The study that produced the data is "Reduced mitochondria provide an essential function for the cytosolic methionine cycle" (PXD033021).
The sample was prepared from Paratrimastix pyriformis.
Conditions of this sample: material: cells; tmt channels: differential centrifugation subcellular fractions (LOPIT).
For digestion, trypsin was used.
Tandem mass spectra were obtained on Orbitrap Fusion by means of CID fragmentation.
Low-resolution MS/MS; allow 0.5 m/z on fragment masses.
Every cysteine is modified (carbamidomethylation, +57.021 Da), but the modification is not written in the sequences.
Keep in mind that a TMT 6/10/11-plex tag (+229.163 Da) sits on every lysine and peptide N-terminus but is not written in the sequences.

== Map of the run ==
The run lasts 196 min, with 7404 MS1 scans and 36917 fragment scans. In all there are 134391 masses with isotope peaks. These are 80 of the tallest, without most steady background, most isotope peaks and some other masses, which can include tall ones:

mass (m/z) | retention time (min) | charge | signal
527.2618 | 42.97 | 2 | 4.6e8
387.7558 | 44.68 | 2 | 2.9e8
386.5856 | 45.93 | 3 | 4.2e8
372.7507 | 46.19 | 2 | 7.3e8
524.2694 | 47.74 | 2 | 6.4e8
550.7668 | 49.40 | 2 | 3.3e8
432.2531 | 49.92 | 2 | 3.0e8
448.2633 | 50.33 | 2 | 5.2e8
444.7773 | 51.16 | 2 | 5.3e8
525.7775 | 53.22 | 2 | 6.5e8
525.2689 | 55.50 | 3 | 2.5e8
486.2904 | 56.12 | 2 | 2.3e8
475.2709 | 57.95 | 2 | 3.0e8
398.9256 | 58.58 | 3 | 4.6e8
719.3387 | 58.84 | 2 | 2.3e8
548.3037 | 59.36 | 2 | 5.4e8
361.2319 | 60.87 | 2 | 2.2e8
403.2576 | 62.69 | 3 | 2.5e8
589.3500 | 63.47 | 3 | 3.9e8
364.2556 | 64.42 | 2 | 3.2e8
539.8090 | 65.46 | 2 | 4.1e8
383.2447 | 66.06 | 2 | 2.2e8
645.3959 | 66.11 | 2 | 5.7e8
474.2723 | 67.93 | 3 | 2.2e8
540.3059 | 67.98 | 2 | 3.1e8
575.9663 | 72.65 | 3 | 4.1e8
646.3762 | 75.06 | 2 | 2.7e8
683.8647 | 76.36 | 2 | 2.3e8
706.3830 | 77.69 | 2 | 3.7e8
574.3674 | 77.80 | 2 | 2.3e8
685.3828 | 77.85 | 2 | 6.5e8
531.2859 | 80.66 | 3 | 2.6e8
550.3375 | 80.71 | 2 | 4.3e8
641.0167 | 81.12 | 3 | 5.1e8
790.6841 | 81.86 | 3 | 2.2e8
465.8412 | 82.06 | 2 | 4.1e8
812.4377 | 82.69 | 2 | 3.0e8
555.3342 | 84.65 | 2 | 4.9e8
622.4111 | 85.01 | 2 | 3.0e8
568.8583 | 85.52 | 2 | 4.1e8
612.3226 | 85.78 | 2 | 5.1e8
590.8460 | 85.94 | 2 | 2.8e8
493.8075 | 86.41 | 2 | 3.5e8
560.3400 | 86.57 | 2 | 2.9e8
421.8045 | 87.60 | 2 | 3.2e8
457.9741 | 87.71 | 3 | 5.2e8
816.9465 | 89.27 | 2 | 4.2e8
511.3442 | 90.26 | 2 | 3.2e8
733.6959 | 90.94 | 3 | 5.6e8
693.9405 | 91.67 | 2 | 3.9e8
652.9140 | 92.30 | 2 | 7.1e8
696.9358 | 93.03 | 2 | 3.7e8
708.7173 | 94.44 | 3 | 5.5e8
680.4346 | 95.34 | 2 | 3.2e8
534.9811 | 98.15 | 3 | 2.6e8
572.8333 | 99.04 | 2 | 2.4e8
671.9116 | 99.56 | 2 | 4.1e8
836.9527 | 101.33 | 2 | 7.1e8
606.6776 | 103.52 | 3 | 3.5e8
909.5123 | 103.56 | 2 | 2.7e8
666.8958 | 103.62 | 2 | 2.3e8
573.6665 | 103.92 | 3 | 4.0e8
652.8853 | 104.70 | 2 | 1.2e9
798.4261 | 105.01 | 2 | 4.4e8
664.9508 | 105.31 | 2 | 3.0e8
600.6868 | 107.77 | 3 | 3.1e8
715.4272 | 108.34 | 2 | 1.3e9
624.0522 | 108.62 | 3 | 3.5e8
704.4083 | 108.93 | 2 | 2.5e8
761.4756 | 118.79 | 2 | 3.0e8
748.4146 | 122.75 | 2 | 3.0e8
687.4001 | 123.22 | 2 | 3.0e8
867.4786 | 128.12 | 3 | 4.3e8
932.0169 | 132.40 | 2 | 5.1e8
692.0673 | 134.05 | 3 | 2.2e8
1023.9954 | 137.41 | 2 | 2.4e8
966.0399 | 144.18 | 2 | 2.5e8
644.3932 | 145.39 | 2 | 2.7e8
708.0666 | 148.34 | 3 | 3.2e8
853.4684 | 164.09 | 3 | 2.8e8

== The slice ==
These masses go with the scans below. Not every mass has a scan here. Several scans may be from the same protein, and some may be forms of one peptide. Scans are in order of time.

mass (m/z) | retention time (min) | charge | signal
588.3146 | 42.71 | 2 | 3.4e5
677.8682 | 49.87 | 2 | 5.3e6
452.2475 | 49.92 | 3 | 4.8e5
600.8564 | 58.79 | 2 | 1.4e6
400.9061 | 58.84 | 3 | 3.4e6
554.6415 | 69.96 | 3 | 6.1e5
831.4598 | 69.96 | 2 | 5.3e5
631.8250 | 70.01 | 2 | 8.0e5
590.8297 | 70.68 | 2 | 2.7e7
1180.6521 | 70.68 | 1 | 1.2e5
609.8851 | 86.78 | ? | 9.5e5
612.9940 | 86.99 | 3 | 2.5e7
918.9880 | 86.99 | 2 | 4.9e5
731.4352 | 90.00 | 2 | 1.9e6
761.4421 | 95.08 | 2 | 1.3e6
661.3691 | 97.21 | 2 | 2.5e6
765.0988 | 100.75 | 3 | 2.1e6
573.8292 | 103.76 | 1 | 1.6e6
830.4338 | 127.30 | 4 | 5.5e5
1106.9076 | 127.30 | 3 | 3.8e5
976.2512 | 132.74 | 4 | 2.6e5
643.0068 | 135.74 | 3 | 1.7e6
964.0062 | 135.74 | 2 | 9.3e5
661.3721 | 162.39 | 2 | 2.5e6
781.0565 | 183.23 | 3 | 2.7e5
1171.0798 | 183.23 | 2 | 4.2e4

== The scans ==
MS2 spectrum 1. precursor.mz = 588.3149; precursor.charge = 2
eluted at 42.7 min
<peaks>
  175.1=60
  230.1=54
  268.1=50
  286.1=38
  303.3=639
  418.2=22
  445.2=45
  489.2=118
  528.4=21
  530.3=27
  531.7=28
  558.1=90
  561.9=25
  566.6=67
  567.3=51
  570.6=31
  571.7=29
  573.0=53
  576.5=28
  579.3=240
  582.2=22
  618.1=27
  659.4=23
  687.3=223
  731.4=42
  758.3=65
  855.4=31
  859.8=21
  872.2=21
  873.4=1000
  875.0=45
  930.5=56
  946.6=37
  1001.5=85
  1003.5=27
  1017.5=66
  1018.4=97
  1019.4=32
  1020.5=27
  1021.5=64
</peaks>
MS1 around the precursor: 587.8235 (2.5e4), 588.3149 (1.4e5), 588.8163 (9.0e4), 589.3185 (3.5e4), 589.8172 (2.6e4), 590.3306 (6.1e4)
Top candidate: SQLEADGAR
Certainty: 99%
Runners-up: none in contention
Matched peaks: 873.4 [b6], 303.3 [y3], 579.3 [precursor-H2O²⁺], 687.3 [b4], 489.2 [y5], 1001.5 [b8], 758.3 [b5], 175.1 [y1], 930.5 [b7], 445.2 [b2], 731.4 [y7], 286.1 [y3-NH3], 855.4 [b6-H2O], 530.3 [a3], 659.4 [a4], 418.2 [y4]

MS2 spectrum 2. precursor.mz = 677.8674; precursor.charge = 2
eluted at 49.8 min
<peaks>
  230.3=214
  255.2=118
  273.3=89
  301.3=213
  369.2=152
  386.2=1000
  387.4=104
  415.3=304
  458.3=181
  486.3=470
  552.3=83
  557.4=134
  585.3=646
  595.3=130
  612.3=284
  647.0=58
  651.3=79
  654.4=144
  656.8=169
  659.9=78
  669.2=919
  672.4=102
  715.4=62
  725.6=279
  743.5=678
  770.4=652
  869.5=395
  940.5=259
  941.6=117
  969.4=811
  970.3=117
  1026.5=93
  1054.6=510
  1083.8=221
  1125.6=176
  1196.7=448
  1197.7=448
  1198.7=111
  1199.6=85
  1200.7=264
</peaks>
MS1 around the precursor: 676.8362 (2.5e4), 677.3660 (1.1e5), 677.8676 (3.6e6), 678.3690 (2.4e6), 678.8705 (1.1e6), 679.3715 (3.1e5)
Top candidate: ANAVSAPEGGPR
Certainty: 99%
Runners-up: none in contention
Matched peaks: 386.2 [y4], 669.2 [precursor-H2O²⁺], 969.4 [b8], 743.5 [b6], 770.4 [y8], 585.3 [b4], 1054.6 [y11], 486.3 [b3], 869.5 [y9], 415.3 [b2], 612.3 [y6], 940.5 [y10], 301.3 [b1], 458.3 [a3], 369.2 [y4-NH3], 654.4 [b5-H2O], 557.4 [a4], 595.3 [y6-NH3], 255.2 [y2-NH3], 970.3 [b8 iso1], 941.6 [y10 iso1], 387.4 [y4 iso1], 672.4 [b5], 1026.5 [b9], 273.3 [a1], 715.4 [a6]

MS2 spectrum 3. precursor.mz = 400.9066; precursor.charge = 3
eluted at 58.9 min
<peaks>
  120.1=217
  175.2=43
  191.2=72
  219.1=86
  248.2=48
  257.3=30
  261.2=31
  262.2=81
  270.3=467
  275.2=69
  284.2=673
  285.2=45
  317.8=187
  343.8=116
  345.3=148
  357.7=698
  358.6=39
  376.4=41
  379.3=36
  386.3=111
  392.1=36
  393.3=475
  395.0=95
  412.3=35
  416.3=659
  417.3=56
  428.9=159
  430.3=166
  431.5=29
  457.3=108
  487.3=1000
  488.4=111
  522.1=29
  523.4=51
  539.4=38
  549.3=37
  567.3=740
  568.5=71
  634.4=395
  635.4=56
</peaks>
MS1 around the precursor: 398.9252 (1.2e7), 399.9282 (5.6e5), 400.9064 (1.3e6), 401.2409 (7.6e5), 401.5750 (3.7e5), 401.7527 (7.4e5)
Top candidate: VTHFAAGIR
Certainty: 99%
Runners-up: none in contention
Matched peaks: 487.3 [y5], 567.3 [b3], 357.7 [b4²⁺], 284.2 [b3²⁺], 416.3 [y4], 393.3 [b5²⁺], 270.3 [y2-H2O], 634.4 [y6], 120.1 [Imm-F], 317.8 [y6²⁺], 430.3 [b2], 428.9 [b6²⁺], 345.3 [y3], 488.4 [y5 iso1], 386.3 [y7²⁺], 457.3 [b7²⁺], 395.0 [precursor-H2O³⁺], 568.5 [b3 iso1], 635.4 [y6 iso1], 417.3 [y4 iso1], 175.2 [y1], 539.4 [a3], 549.3 [b3-H2O], 412.3 [b2-H2O], 431.5 [b2 iso1]

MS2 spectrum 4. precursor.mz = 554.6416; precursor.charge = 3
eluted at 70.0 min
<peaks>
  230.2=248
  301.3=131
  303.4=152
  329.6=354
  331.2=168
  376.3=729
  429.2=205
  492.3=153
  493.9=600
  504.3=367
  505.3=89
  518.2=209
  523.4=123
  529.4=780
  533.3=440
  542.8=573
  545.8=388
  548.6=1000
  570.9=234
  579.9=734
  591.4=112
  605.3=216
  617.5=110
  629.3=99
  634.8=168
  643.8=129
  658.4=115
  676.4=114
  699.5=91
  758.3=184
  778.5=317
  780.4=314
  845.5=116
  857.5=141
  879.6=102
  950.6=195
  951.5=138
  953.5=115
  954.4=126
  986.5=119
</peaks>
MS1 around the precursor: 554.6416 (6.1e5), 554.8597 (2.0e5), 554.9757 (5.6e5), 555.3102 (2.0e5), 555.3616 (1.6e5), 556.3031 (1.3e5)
Top candidate: DNAVEVEATQK
Certainty: 99%
Runners-up: none in contention
Matched peaks: 548.6 [precursor-H2O³⁺], 529.4 [b8²⁺], 579.9 [b9²⁺], 376.3 [y1], 493.9 [b7²⁺], 504.3 [y2], 230.2 [b2²⁺], 570.9 [b9-H2O²⁺], 605.3 [y3], 429.2 [b6²⁺], 758.3 [b5], 634.8 [b10-H2O²⁺], 303.4 [y3²⁺], 857.5 [b6], 643.8 [b10²⁺], 986.5 [b7], 658.4 [y4-H2O], 676.4 [y4], 629.3 [b4], 505.3 [y2 iso1]

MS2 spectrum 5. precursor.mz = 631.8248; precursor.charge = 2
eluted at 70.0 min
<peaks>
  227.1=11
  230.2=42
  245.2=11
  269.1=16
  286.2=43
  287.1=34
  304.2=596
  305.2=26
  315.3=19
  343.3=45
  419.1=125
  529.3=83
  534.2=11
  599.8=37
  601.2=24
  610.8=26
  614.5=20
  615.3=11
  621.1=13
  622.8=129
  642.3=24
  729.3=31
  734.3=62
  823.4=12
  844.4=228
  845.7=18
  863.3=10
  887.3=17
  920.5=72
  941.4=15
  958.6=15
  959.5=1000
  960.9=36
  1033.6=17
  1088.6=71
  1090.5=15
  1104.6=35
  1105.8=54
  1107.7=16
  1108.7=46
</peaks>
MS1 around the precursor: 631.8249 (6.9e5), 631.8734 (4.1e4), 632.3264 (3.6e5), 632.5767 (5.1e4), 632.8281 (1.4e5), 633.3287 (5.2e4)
Top candidate: IGELSDDER
Certainty: 99%
Runners-up: none in contention
Matched peaks: 959.5 [b7], 304.2 [y2], 844.4 [b6], 622.8 [precursor-H2O²⁺], 419.1 [y3], 529.3 [b3], 920.5 [y8], 1088.6 [b8], 734.3 [y6], 343.3 [b1], 286.2 [y2-H2O], 729.3 [b5], 642.3 [b4]

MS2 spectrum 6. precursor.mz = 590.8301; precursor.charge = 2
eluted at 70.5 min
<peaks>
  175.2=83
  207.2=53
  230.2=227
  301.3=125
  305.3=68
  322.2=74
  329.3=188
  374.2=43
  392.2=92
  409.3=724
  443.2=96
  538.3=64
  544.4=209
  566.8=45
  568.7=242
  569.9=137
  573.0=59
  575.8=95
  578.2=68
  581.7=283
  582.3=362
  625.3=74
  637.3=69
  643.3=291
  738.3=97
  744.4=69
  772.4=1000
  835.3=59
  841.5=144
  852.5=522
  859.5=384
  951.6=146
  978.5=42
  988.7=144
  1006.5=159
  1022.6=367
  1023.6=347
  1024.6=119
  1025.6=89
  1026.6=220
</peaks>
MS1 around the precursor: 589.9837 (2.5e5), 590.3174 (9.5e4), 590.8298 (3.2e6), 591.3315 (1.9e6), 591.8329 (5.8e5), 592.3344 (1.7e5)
Top candidate: VNTVESFR
Certainty: 99%
Runners-up: none in contention
Matched peaks: 772.4 [b5], 409.3 [y3], 852.5 [y7], 859.5 [b6], 582.3 [precursor-H2O²⁺], 643.3 [b4], 544.4 [b3], 329.3 [b1], 1006.5 [b7], 841.5 [b6-H2O], 301.3 [a1], 738.3 [y6], 443.2 [b2], 392.2 [y3-NH3], 175.2 [y1], 322.2 [y2], 625.3 [b4-H2O], 744.4 [a5], 637.3 [y5], 305.3 [y2-NH3], 538.3 [y4], 835.3 [y7-NH3], 978.5 [a7]

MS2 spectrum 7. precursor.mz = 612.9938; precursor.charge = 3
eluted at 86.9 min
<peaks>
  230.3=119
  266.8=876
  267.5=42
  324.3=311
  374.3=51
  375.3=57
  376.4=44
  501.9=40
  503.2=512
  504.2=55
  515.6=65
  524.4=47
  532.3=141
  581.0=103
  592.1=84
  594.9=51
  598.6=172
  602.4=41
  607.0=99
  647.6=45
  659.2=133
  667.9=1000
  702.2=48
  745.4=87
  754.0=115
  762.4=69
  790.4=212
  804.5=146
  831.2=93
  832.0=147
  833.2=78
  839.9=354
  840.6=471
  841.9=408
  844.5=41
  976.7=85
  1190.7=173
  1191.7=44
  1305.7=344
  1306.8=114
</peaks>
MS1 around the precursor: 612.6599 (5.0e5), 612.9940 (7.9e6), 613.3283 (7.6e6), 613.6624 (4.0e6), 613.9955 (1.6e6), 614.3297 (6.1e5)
Top candidate: TGDVGMWVDDKR
Certainty: 99%
Runners-up: none in contention
Matched peaks: 667.9 [y9²⁺], 266.8 [y2²⁺], 503.2 [b3 or y11³⁺], 1305.7 [b10], 324.3 [y3²⁺], 790.4 [b6], 1190.7 [b9], 832.0 [b11²⁺], 532.3 [y2], 659.2 [b5 or y9-H2O²⁺], 754.0 [y11²⁺], 1306.8 [b10 iso1], 581.0 [y7-H2O²⁺], 607.0 [precursor-H2O³⁺], 976.7 [b7], 762.4 [y4], 524.4 [y6²⁺], 647.6 [y3], 1191.7 [b9 iso1], 844.5 [y5-NH3], 602.4 [b4]

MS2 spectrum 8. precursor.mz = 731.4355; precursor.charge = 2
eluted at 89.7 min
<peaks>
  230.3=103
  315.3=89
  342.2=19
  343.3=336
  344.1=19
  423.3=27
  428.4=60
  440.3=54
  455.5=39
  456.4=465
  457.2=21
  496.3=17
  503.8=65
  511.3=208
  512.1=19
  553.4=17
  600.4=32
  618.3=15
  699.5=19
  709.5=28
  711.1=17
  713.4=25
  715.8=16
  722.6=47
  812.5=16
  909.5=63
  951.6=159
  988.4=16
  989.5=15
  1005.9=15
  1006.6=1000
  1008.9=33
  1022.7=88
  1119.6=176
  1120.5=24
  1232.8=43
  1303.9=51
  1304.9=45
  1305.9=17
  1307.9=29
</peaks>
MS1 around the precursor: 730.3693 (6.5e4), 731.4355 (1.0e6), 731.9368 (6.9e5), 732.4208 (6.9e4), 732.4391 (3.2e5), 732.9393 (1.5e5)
Top candidate: LLPPTAEAPPAR
Certainty: 99%
Runners-up: none in contention
Matched peaks: 1006.6 [y10], 456.4 [b2], 343.3 [y3 or b1], 511.3 [y5], 1119.6 [y11], 951.6 [b7], 315.3 [a1], 1022.7 [b8], 503.8 [y10²⁺], 909.5 [y9], 428.4 [a2], 440.3 [y4], 722.6 [precursor-H2O²⁺], 455.5 [y9²⁺], 423.3 [y4-NH3], 1120.5 [y11 iso1], 457.2 [b2 iso1], 553.4 [b3]

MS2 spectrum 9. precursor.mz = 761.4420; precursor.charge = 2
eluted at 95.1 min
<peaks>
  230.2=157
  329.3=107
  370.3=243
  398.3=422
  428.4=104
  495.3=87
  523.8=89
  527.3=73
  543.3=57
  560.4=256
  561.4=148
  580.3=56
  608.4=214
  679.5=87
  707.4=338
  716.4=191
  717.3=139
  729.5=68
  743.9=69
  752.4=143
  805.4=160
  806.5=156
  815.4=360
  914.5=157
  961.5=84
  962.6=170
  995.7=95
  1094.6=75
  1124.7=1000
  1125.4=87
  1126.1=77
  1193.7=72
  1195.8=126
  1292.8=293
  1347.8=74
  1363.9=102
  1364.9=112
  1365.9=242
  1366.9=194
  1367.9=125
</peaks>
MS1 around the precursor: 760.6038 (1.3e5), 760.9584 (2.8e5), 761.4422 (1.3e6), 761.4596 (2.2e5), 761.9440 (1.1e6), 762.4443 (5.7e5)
Top candidate: PAPLVGPGAGMVAR
Certainty: 85%
Runners-up: none of these - 15%
Matched peaks: 1124.7 [y12], 398.3 [b2], 815.4 [y9], 707.4 [b5], 370.3 [a2], 608.4 [b4], 914.5 [y10], 752.4 [precursor-H2O²⁺], 1195.8 [y13], 679.5 [a5], 495.3 [b3], 1347.8 [b13], 580.3 [a4]

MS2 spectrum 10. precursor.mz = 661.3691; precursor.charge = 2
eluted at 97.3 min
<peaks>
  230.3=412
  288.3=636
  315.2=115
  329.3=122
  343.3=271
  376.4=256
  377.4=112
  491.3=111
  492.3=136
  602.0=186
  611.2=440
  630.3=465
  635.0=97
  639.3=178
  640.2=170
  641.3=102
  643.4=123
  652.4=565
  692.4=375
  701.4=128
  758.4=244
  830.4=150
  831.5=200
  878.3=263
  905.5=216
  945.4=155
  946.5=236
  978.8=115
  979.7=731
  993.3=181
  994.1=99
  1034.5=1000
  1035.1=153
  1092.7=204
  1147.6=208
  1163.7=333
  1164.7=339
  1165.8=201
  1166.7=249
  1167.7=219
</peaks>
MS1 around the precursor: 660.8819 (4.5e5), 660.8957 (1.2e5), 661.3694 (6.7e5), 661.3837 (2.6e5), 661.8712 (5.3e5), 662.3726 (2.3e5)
Top candidate: LTGEAGFELR
Certainty: 98%
Runners-up: none in contention
Matched peaks: 1034.5 [b8], 979.7 [y9], 288.3 [y2], 652.4 [precursor-H2O²⁺], 630.3 [b4], 692.4 [y6], 343.3 [b1], 878.3 [y8], 758.4 [b6], 905.5 [b7], 1147.6 [b9], 701.4 [b5], 315.2 [a1]

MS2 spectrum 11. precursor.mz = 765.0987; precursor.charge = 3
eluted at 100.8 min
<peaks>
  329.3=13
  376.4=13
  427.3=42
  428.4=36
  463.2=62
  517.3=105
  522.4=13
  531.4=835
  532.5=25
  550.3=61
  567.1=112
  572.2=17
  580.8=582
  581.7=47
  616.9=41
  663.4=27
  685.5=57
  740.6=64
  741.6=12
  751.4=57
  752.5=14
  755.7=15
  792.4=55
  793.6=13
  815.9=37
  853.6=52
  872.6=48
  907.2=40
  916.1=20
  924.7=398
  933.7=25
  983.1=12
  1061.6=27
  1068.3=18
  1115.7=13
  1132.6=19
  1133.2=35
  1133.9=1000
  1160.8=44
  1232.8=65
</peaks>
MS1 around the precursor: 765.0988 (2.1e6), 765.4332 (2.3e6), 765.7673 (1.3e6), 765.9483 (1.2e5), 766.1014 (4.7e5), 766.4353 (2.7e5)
Top candidate: VVPTNLAHVPEDEISSK
Certainty: 99%
Runners-up: none in contention
Matched peaks: 1133.9 [y8], 531.4 [b8²⁺], 580.8 [b9²⁺], 924.7 [b7], 567.1 [y8²⁺], 1232.8 [y9], 740.6 [b5], 550.3 [y3], 751.4 [b12²⁺], 792.4 [y5], 853.6 [b6], 872.6 [b14²⁺], 1160.8 [b9], 815.9 [b13²⁺], 663.4 [y4], 1061.6 [b8], 933.7 [y15²⁺], 916.1 [b15²⁺], 793.6 [y5 iso1], 741.6 [b5 iso1]

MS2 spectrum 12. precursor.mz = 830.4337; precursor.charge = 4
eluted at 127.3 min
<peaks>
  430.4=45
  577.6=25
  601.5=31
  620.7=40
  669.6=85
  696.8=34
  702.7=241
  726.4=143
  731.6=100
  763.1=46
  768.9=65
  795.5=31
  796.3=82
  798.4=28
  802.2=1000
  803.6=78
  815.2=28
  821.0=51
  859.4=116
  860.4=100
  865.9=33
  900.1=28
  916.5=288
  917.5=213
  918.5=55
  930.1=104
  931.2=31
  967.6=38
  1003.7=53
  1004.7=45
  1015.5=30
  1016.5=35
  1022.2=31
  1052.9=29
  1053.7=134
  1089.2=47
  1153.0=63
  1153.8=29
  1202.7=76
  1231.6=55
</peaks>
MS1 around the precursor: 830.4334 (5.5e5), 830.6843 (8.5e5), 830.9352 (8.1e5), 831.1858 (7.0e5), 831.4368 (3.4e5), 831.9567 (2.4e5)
Top candidate: TVVVMDDNPGDKEFVAQVGPSAALYTH
Certainty: 90%
Runners-up: none in contention
Matched peaks: 916.5 [y9], 917.5 [y9 iso1], 859.4 [y8], 930.1 [b13²⁺], 1003.7 [b14²⁺], 795.5 [y15²⁺], 1015.5 [y10]

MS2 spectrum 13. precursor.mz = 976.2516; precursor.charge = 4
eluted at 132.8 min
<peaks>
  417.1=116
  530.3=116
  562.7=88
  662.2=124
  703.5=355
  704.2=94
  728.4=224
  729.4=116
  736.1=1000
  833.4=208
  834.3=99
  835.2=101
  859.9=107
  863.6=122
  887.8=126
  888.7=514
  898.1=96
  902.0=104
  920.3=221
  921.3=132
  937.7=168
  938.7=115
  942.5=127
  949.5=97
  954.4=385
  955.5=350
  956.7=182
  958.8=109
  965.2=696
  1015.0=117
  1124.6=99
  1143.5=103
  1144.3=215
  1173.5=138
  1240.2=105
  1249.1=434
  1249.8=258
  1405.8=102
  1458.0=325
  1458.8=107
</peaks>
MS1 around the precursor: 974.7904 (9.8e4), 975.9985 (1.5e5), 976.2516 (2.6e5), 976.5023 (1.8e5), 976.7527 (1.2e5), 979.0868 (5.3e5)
Top candidate: GATAPTPEPPADAPLPDTVVGPQDGPVGFSPAECK selected as M+1
Certainty: 90%
Runners-up: none in contention
Matched peaks: 965.2 [b18²⁺], 1249.1 [y22²⁺], 954.4 [b8], 703.5 [b13²⁺], 728.4 [b6], 920.3 [y6], 833.4 [y5], 937.7 [y16²⁺], 921.3 [y6 iso1], 887.8 [y15²⁺], 1015.0 [b19²⁺], 729.4 [b6 iso1], 530.3 [b4], 417.1 [y5²⁺], 1143.5 [y20²⁺], 1405.8 [b13], 834.3 [y5 iso1], 1124.6 [y8], 562.7 [y8²⁺]

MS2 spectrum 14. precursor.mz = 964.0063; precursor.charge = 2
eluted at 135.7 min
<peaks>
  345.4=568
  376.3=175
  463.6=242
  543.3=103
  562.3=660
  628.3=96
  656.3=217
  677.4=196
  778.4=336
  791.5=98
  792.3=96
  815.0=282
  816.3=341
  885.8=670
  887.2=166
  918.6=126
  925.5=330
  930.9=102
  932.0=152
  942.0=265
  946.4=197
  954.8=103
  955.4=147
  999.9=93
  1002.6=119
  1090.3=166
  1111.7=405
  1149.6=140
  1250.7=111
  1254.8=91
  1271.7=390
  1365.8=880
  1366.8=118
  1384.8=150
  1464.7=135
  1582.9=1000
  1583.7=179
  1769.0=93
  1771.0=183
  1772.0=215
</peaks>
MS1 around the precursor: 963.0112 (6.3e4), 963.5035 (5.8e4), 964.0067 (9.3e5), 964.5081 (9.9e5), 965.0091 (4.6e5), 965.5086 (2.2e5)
Top candidate: DPTLCWFTDVSK
Certainty: 99%
Runners-up: none in contention
Matched peaks: 1582.9 [y11], 1365.8 [b9], 562.3 [y3], 345.4 [b1], 1111.7 [y7], 1271.7 [y8], 816.3 [b5], 778.4 [y5], 925.5 [y6], 463.6 [y2 or y6²⁺], 656.3 [b4], 677.4 [y4], 1583.7 [y11 iso1], 376.3 [y1], 1384.8 [y9], 955.4 [precursor-H2O²⁺], 1149.6 [b7], 1464.7 [b10], 1002.6 [b6], 1366.8 [b9 iso1], 1250.7 [b8], 543.3 [b3], 628.3 [a4], 792.3 [y11²⁺], 1254.8 [y8-NH3]

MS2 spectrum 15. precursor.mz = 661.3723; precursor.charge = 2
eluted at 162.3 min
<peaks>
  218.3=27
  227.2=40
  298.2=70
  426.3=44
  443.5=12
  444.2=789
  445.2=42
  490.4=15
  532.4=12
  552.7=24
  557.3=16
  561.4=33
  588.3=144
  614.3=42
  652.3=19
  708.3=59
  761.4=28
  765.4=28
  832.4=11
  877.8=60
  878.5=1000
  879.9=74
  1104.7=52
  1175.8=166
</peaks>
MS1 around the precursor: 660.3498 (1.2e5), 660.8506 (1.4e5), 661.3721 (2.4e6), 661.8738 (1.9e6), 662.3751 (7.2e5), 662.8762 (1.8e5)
Top candidate: IFAFGLPEAQ
Certainty: 99%
Runners-up: none in contention
Matched peaks: 878.5 [b6], 444.2 [y4], 1175.8 [b9], 708.3 [b4], 1104.7 [b8], 426.3 [y4-H2O], 445.2 [y4 iso1], 614.3 [y6], 561.4 [b3], 761.4 [y7], 765.4 [b5], 218.3 [y2], 557.3 [y5], 490.4 [b2]

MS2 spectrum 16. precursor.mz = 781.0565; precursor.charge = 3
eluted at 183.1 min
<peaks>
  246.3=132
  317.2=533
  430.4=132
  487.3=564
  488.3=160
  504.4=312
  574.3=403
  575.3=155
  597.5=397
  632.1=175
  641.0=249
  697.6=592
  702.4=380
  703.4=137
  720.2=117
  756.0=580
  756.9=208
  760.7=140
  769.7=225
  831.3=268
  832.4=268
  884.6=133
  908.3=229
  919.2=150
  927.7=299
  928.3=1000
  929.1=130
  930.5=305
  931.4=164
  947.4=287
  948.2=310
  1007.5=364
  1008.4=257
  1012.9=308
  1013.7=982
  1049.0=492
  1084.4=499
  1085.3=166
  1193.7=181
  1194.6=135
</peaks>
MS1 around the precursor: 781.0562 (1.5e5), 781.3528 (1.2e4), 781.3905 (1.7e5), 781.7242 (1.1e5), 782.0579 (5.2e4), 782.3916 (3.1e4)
Top candidate: FDVEGMVWSMVEQSGIAAR
Certainty: 99%
Runners-up: none in contention
Matched peaks: 928.3 [b14²⁺], 756.0 [b11²⁺], 487.3 [y5], 317.2 [y3], 1084.4 [b18²⁺], 1049.0 [b17²⁺], 574.3 [y6], 702.4 [y7], 1007.5 [b7], 1012.9 [b16²⁺], 930.5 [y9], 947.4 [b15-H2O²⁺], 831.3 [y8], 1008.4 [b7 iso1], 641.0 [b9²⁺], 908.3 [b6], 1193.7 [b8], 931.4 [y9 iso1], 488.3 [y5 iso1], 575.3 [y6 iso1], 703.4 [y7 iso1], 1194.6 [b8 iso1], 884.6 [b13²⁺], 430.4 [y4], 720.2 [b4]

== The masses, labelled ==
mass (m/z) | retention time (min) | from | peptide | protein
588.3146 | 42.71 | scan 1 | SQLEADGAR | Long chain acyl-CoA synthetase 7 (A0ABQ8UPX8)
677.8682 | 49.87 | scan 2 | ANAVSAPEGGPR | Uncharacterized protein (A0ABQ8UHE5)
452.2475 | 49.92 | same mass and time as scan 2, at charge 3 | ANAVSAPEGGPR | Uncharacterized protein (A0ABQ8UHE5)
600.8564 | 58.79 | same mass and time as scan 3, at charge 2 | VTHFAAGIR | Long chain acyl-CoA synthetase 7 (A0ABQ8UPX8)
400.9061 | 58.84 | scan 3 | VTHFAAGIR | Long chain acyl-CoA synthetase 7 (A0ABQ8UPX8)
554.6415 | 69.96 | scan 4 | DNAVEVEATQK | Uncharacterized protein (A0ABQ8UHE5)
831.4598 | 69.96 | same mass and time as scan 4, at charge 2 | DNAVEVEATQK | Uncharacterized protein (A0ABQ8UHE5)
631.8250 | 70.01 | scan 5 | IGELSDDER | Long chain acyl-CoA synthetase 7 (A0ABQ8UPX8)
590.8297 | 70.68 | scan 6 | VNTVESFR | Long chain acyl-CoA synthetase 7 (A0ABQ8UPX8)
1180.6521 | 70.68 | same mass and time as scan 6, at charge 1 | VNTVESFR | Long chain acyl-CoA synthetase 7 (A0ABQ8UPX8)
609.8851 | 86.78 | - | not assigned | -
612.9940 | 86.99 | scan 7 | TGDVGMWVDDKR | Long chain acyl-CoA synthetase 7 (A0ABQ8UPX8)
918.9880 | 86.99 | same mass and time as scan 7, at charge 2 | TGDVGMWVDDKR | Long chain acyl-CoA synthetase 7 (A0ABQ8UPX8)
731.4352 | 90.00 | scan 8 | LLPPTAEAPPAR | Uncharacterized protein (A0ABQ8UHE5)
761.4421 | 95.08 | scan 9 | PAPLVGPGAGMVAR | F5/8 type C domain-containing protein (A0ABQ8UMP8)
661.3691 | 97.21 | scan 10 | LTGEAGFELR | Uncharacterized protein (A0ABQ8UHE5)
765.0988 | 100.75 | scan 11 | VVPTNLAHVPEDEISSK | Uncharacterized protein (A0ABQ8UHE5)
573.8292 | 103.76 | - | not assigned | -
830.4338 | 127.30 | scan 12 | TVVVMDDNPGDKEFVAQVGPSAALYTH | Long chain acyl-CoA synthetase 7 (A0ABQ8UPX8)
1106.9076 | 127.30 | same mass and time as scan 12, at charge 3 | TVVVMDDNPGDKEFVAQVGPSAALYTH | Long chain acyl-CoA synthetase 7 (A0ABQ8UPX8)
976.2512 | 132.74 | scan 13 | GATAPTPEPPADAPLPDTVVGPQDGPVGFSPAECK selected as M+1 | Uncharacterized protein (A0ABQ8UHE5)
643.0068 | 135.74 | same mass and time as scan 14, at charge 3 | DPTLCWFTDVSK | F5/8 type C domain-containing protein (A0ABQ8UMP8)
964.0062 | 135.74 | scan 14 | DPTLCWFTDVSK | F5/8 type C domain-containing protein (A0ABQ8UMP8)
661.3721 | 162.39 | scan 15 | IFAFGLPEAQ | F5/8 type C domain-containing protein (A0ABQ8UMP8)
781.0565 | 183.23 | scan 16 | FDVEGMVWSMVEQSGIAAR | Uncharacterized protein (A0ABQ8UHE5)
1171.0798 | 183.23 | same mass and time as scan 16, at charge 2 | FDVEGMVWSMVEQSGIAAR | Uncharacterized protein (A0ABQ8UHE5)

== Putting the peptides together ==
- Scans 1, 3, 5, 6, 7 and 12: 6 peptides of Long chain acyl-CoA synthetase 7 (PAPYR_4319, A0ABQ8UPX8). These scans cover residues 51-59, 80-87, 125-133, 213-239, 242-250 and 575-586 of its 619 residues.
- Scans 2, 4, 8, 10, 11, 13 and 16: 7 peptides of Uncharacterized protein (PAPYR_7772, A0ABQ8UHE5). These scans cover residues 115-149, 353-369, 464-475, 672-690, 1187-1196, 1272-1283 and 1404-1414 of its 1526 residues.
- Scans 9, 14 and 15: 3 peptides of F5/8 type C domain-containing protein (PAPYR_3495, A0ABQ8UMP8). These scans cover residues 34-45, 125-138 and 158-167 of its 167 residues.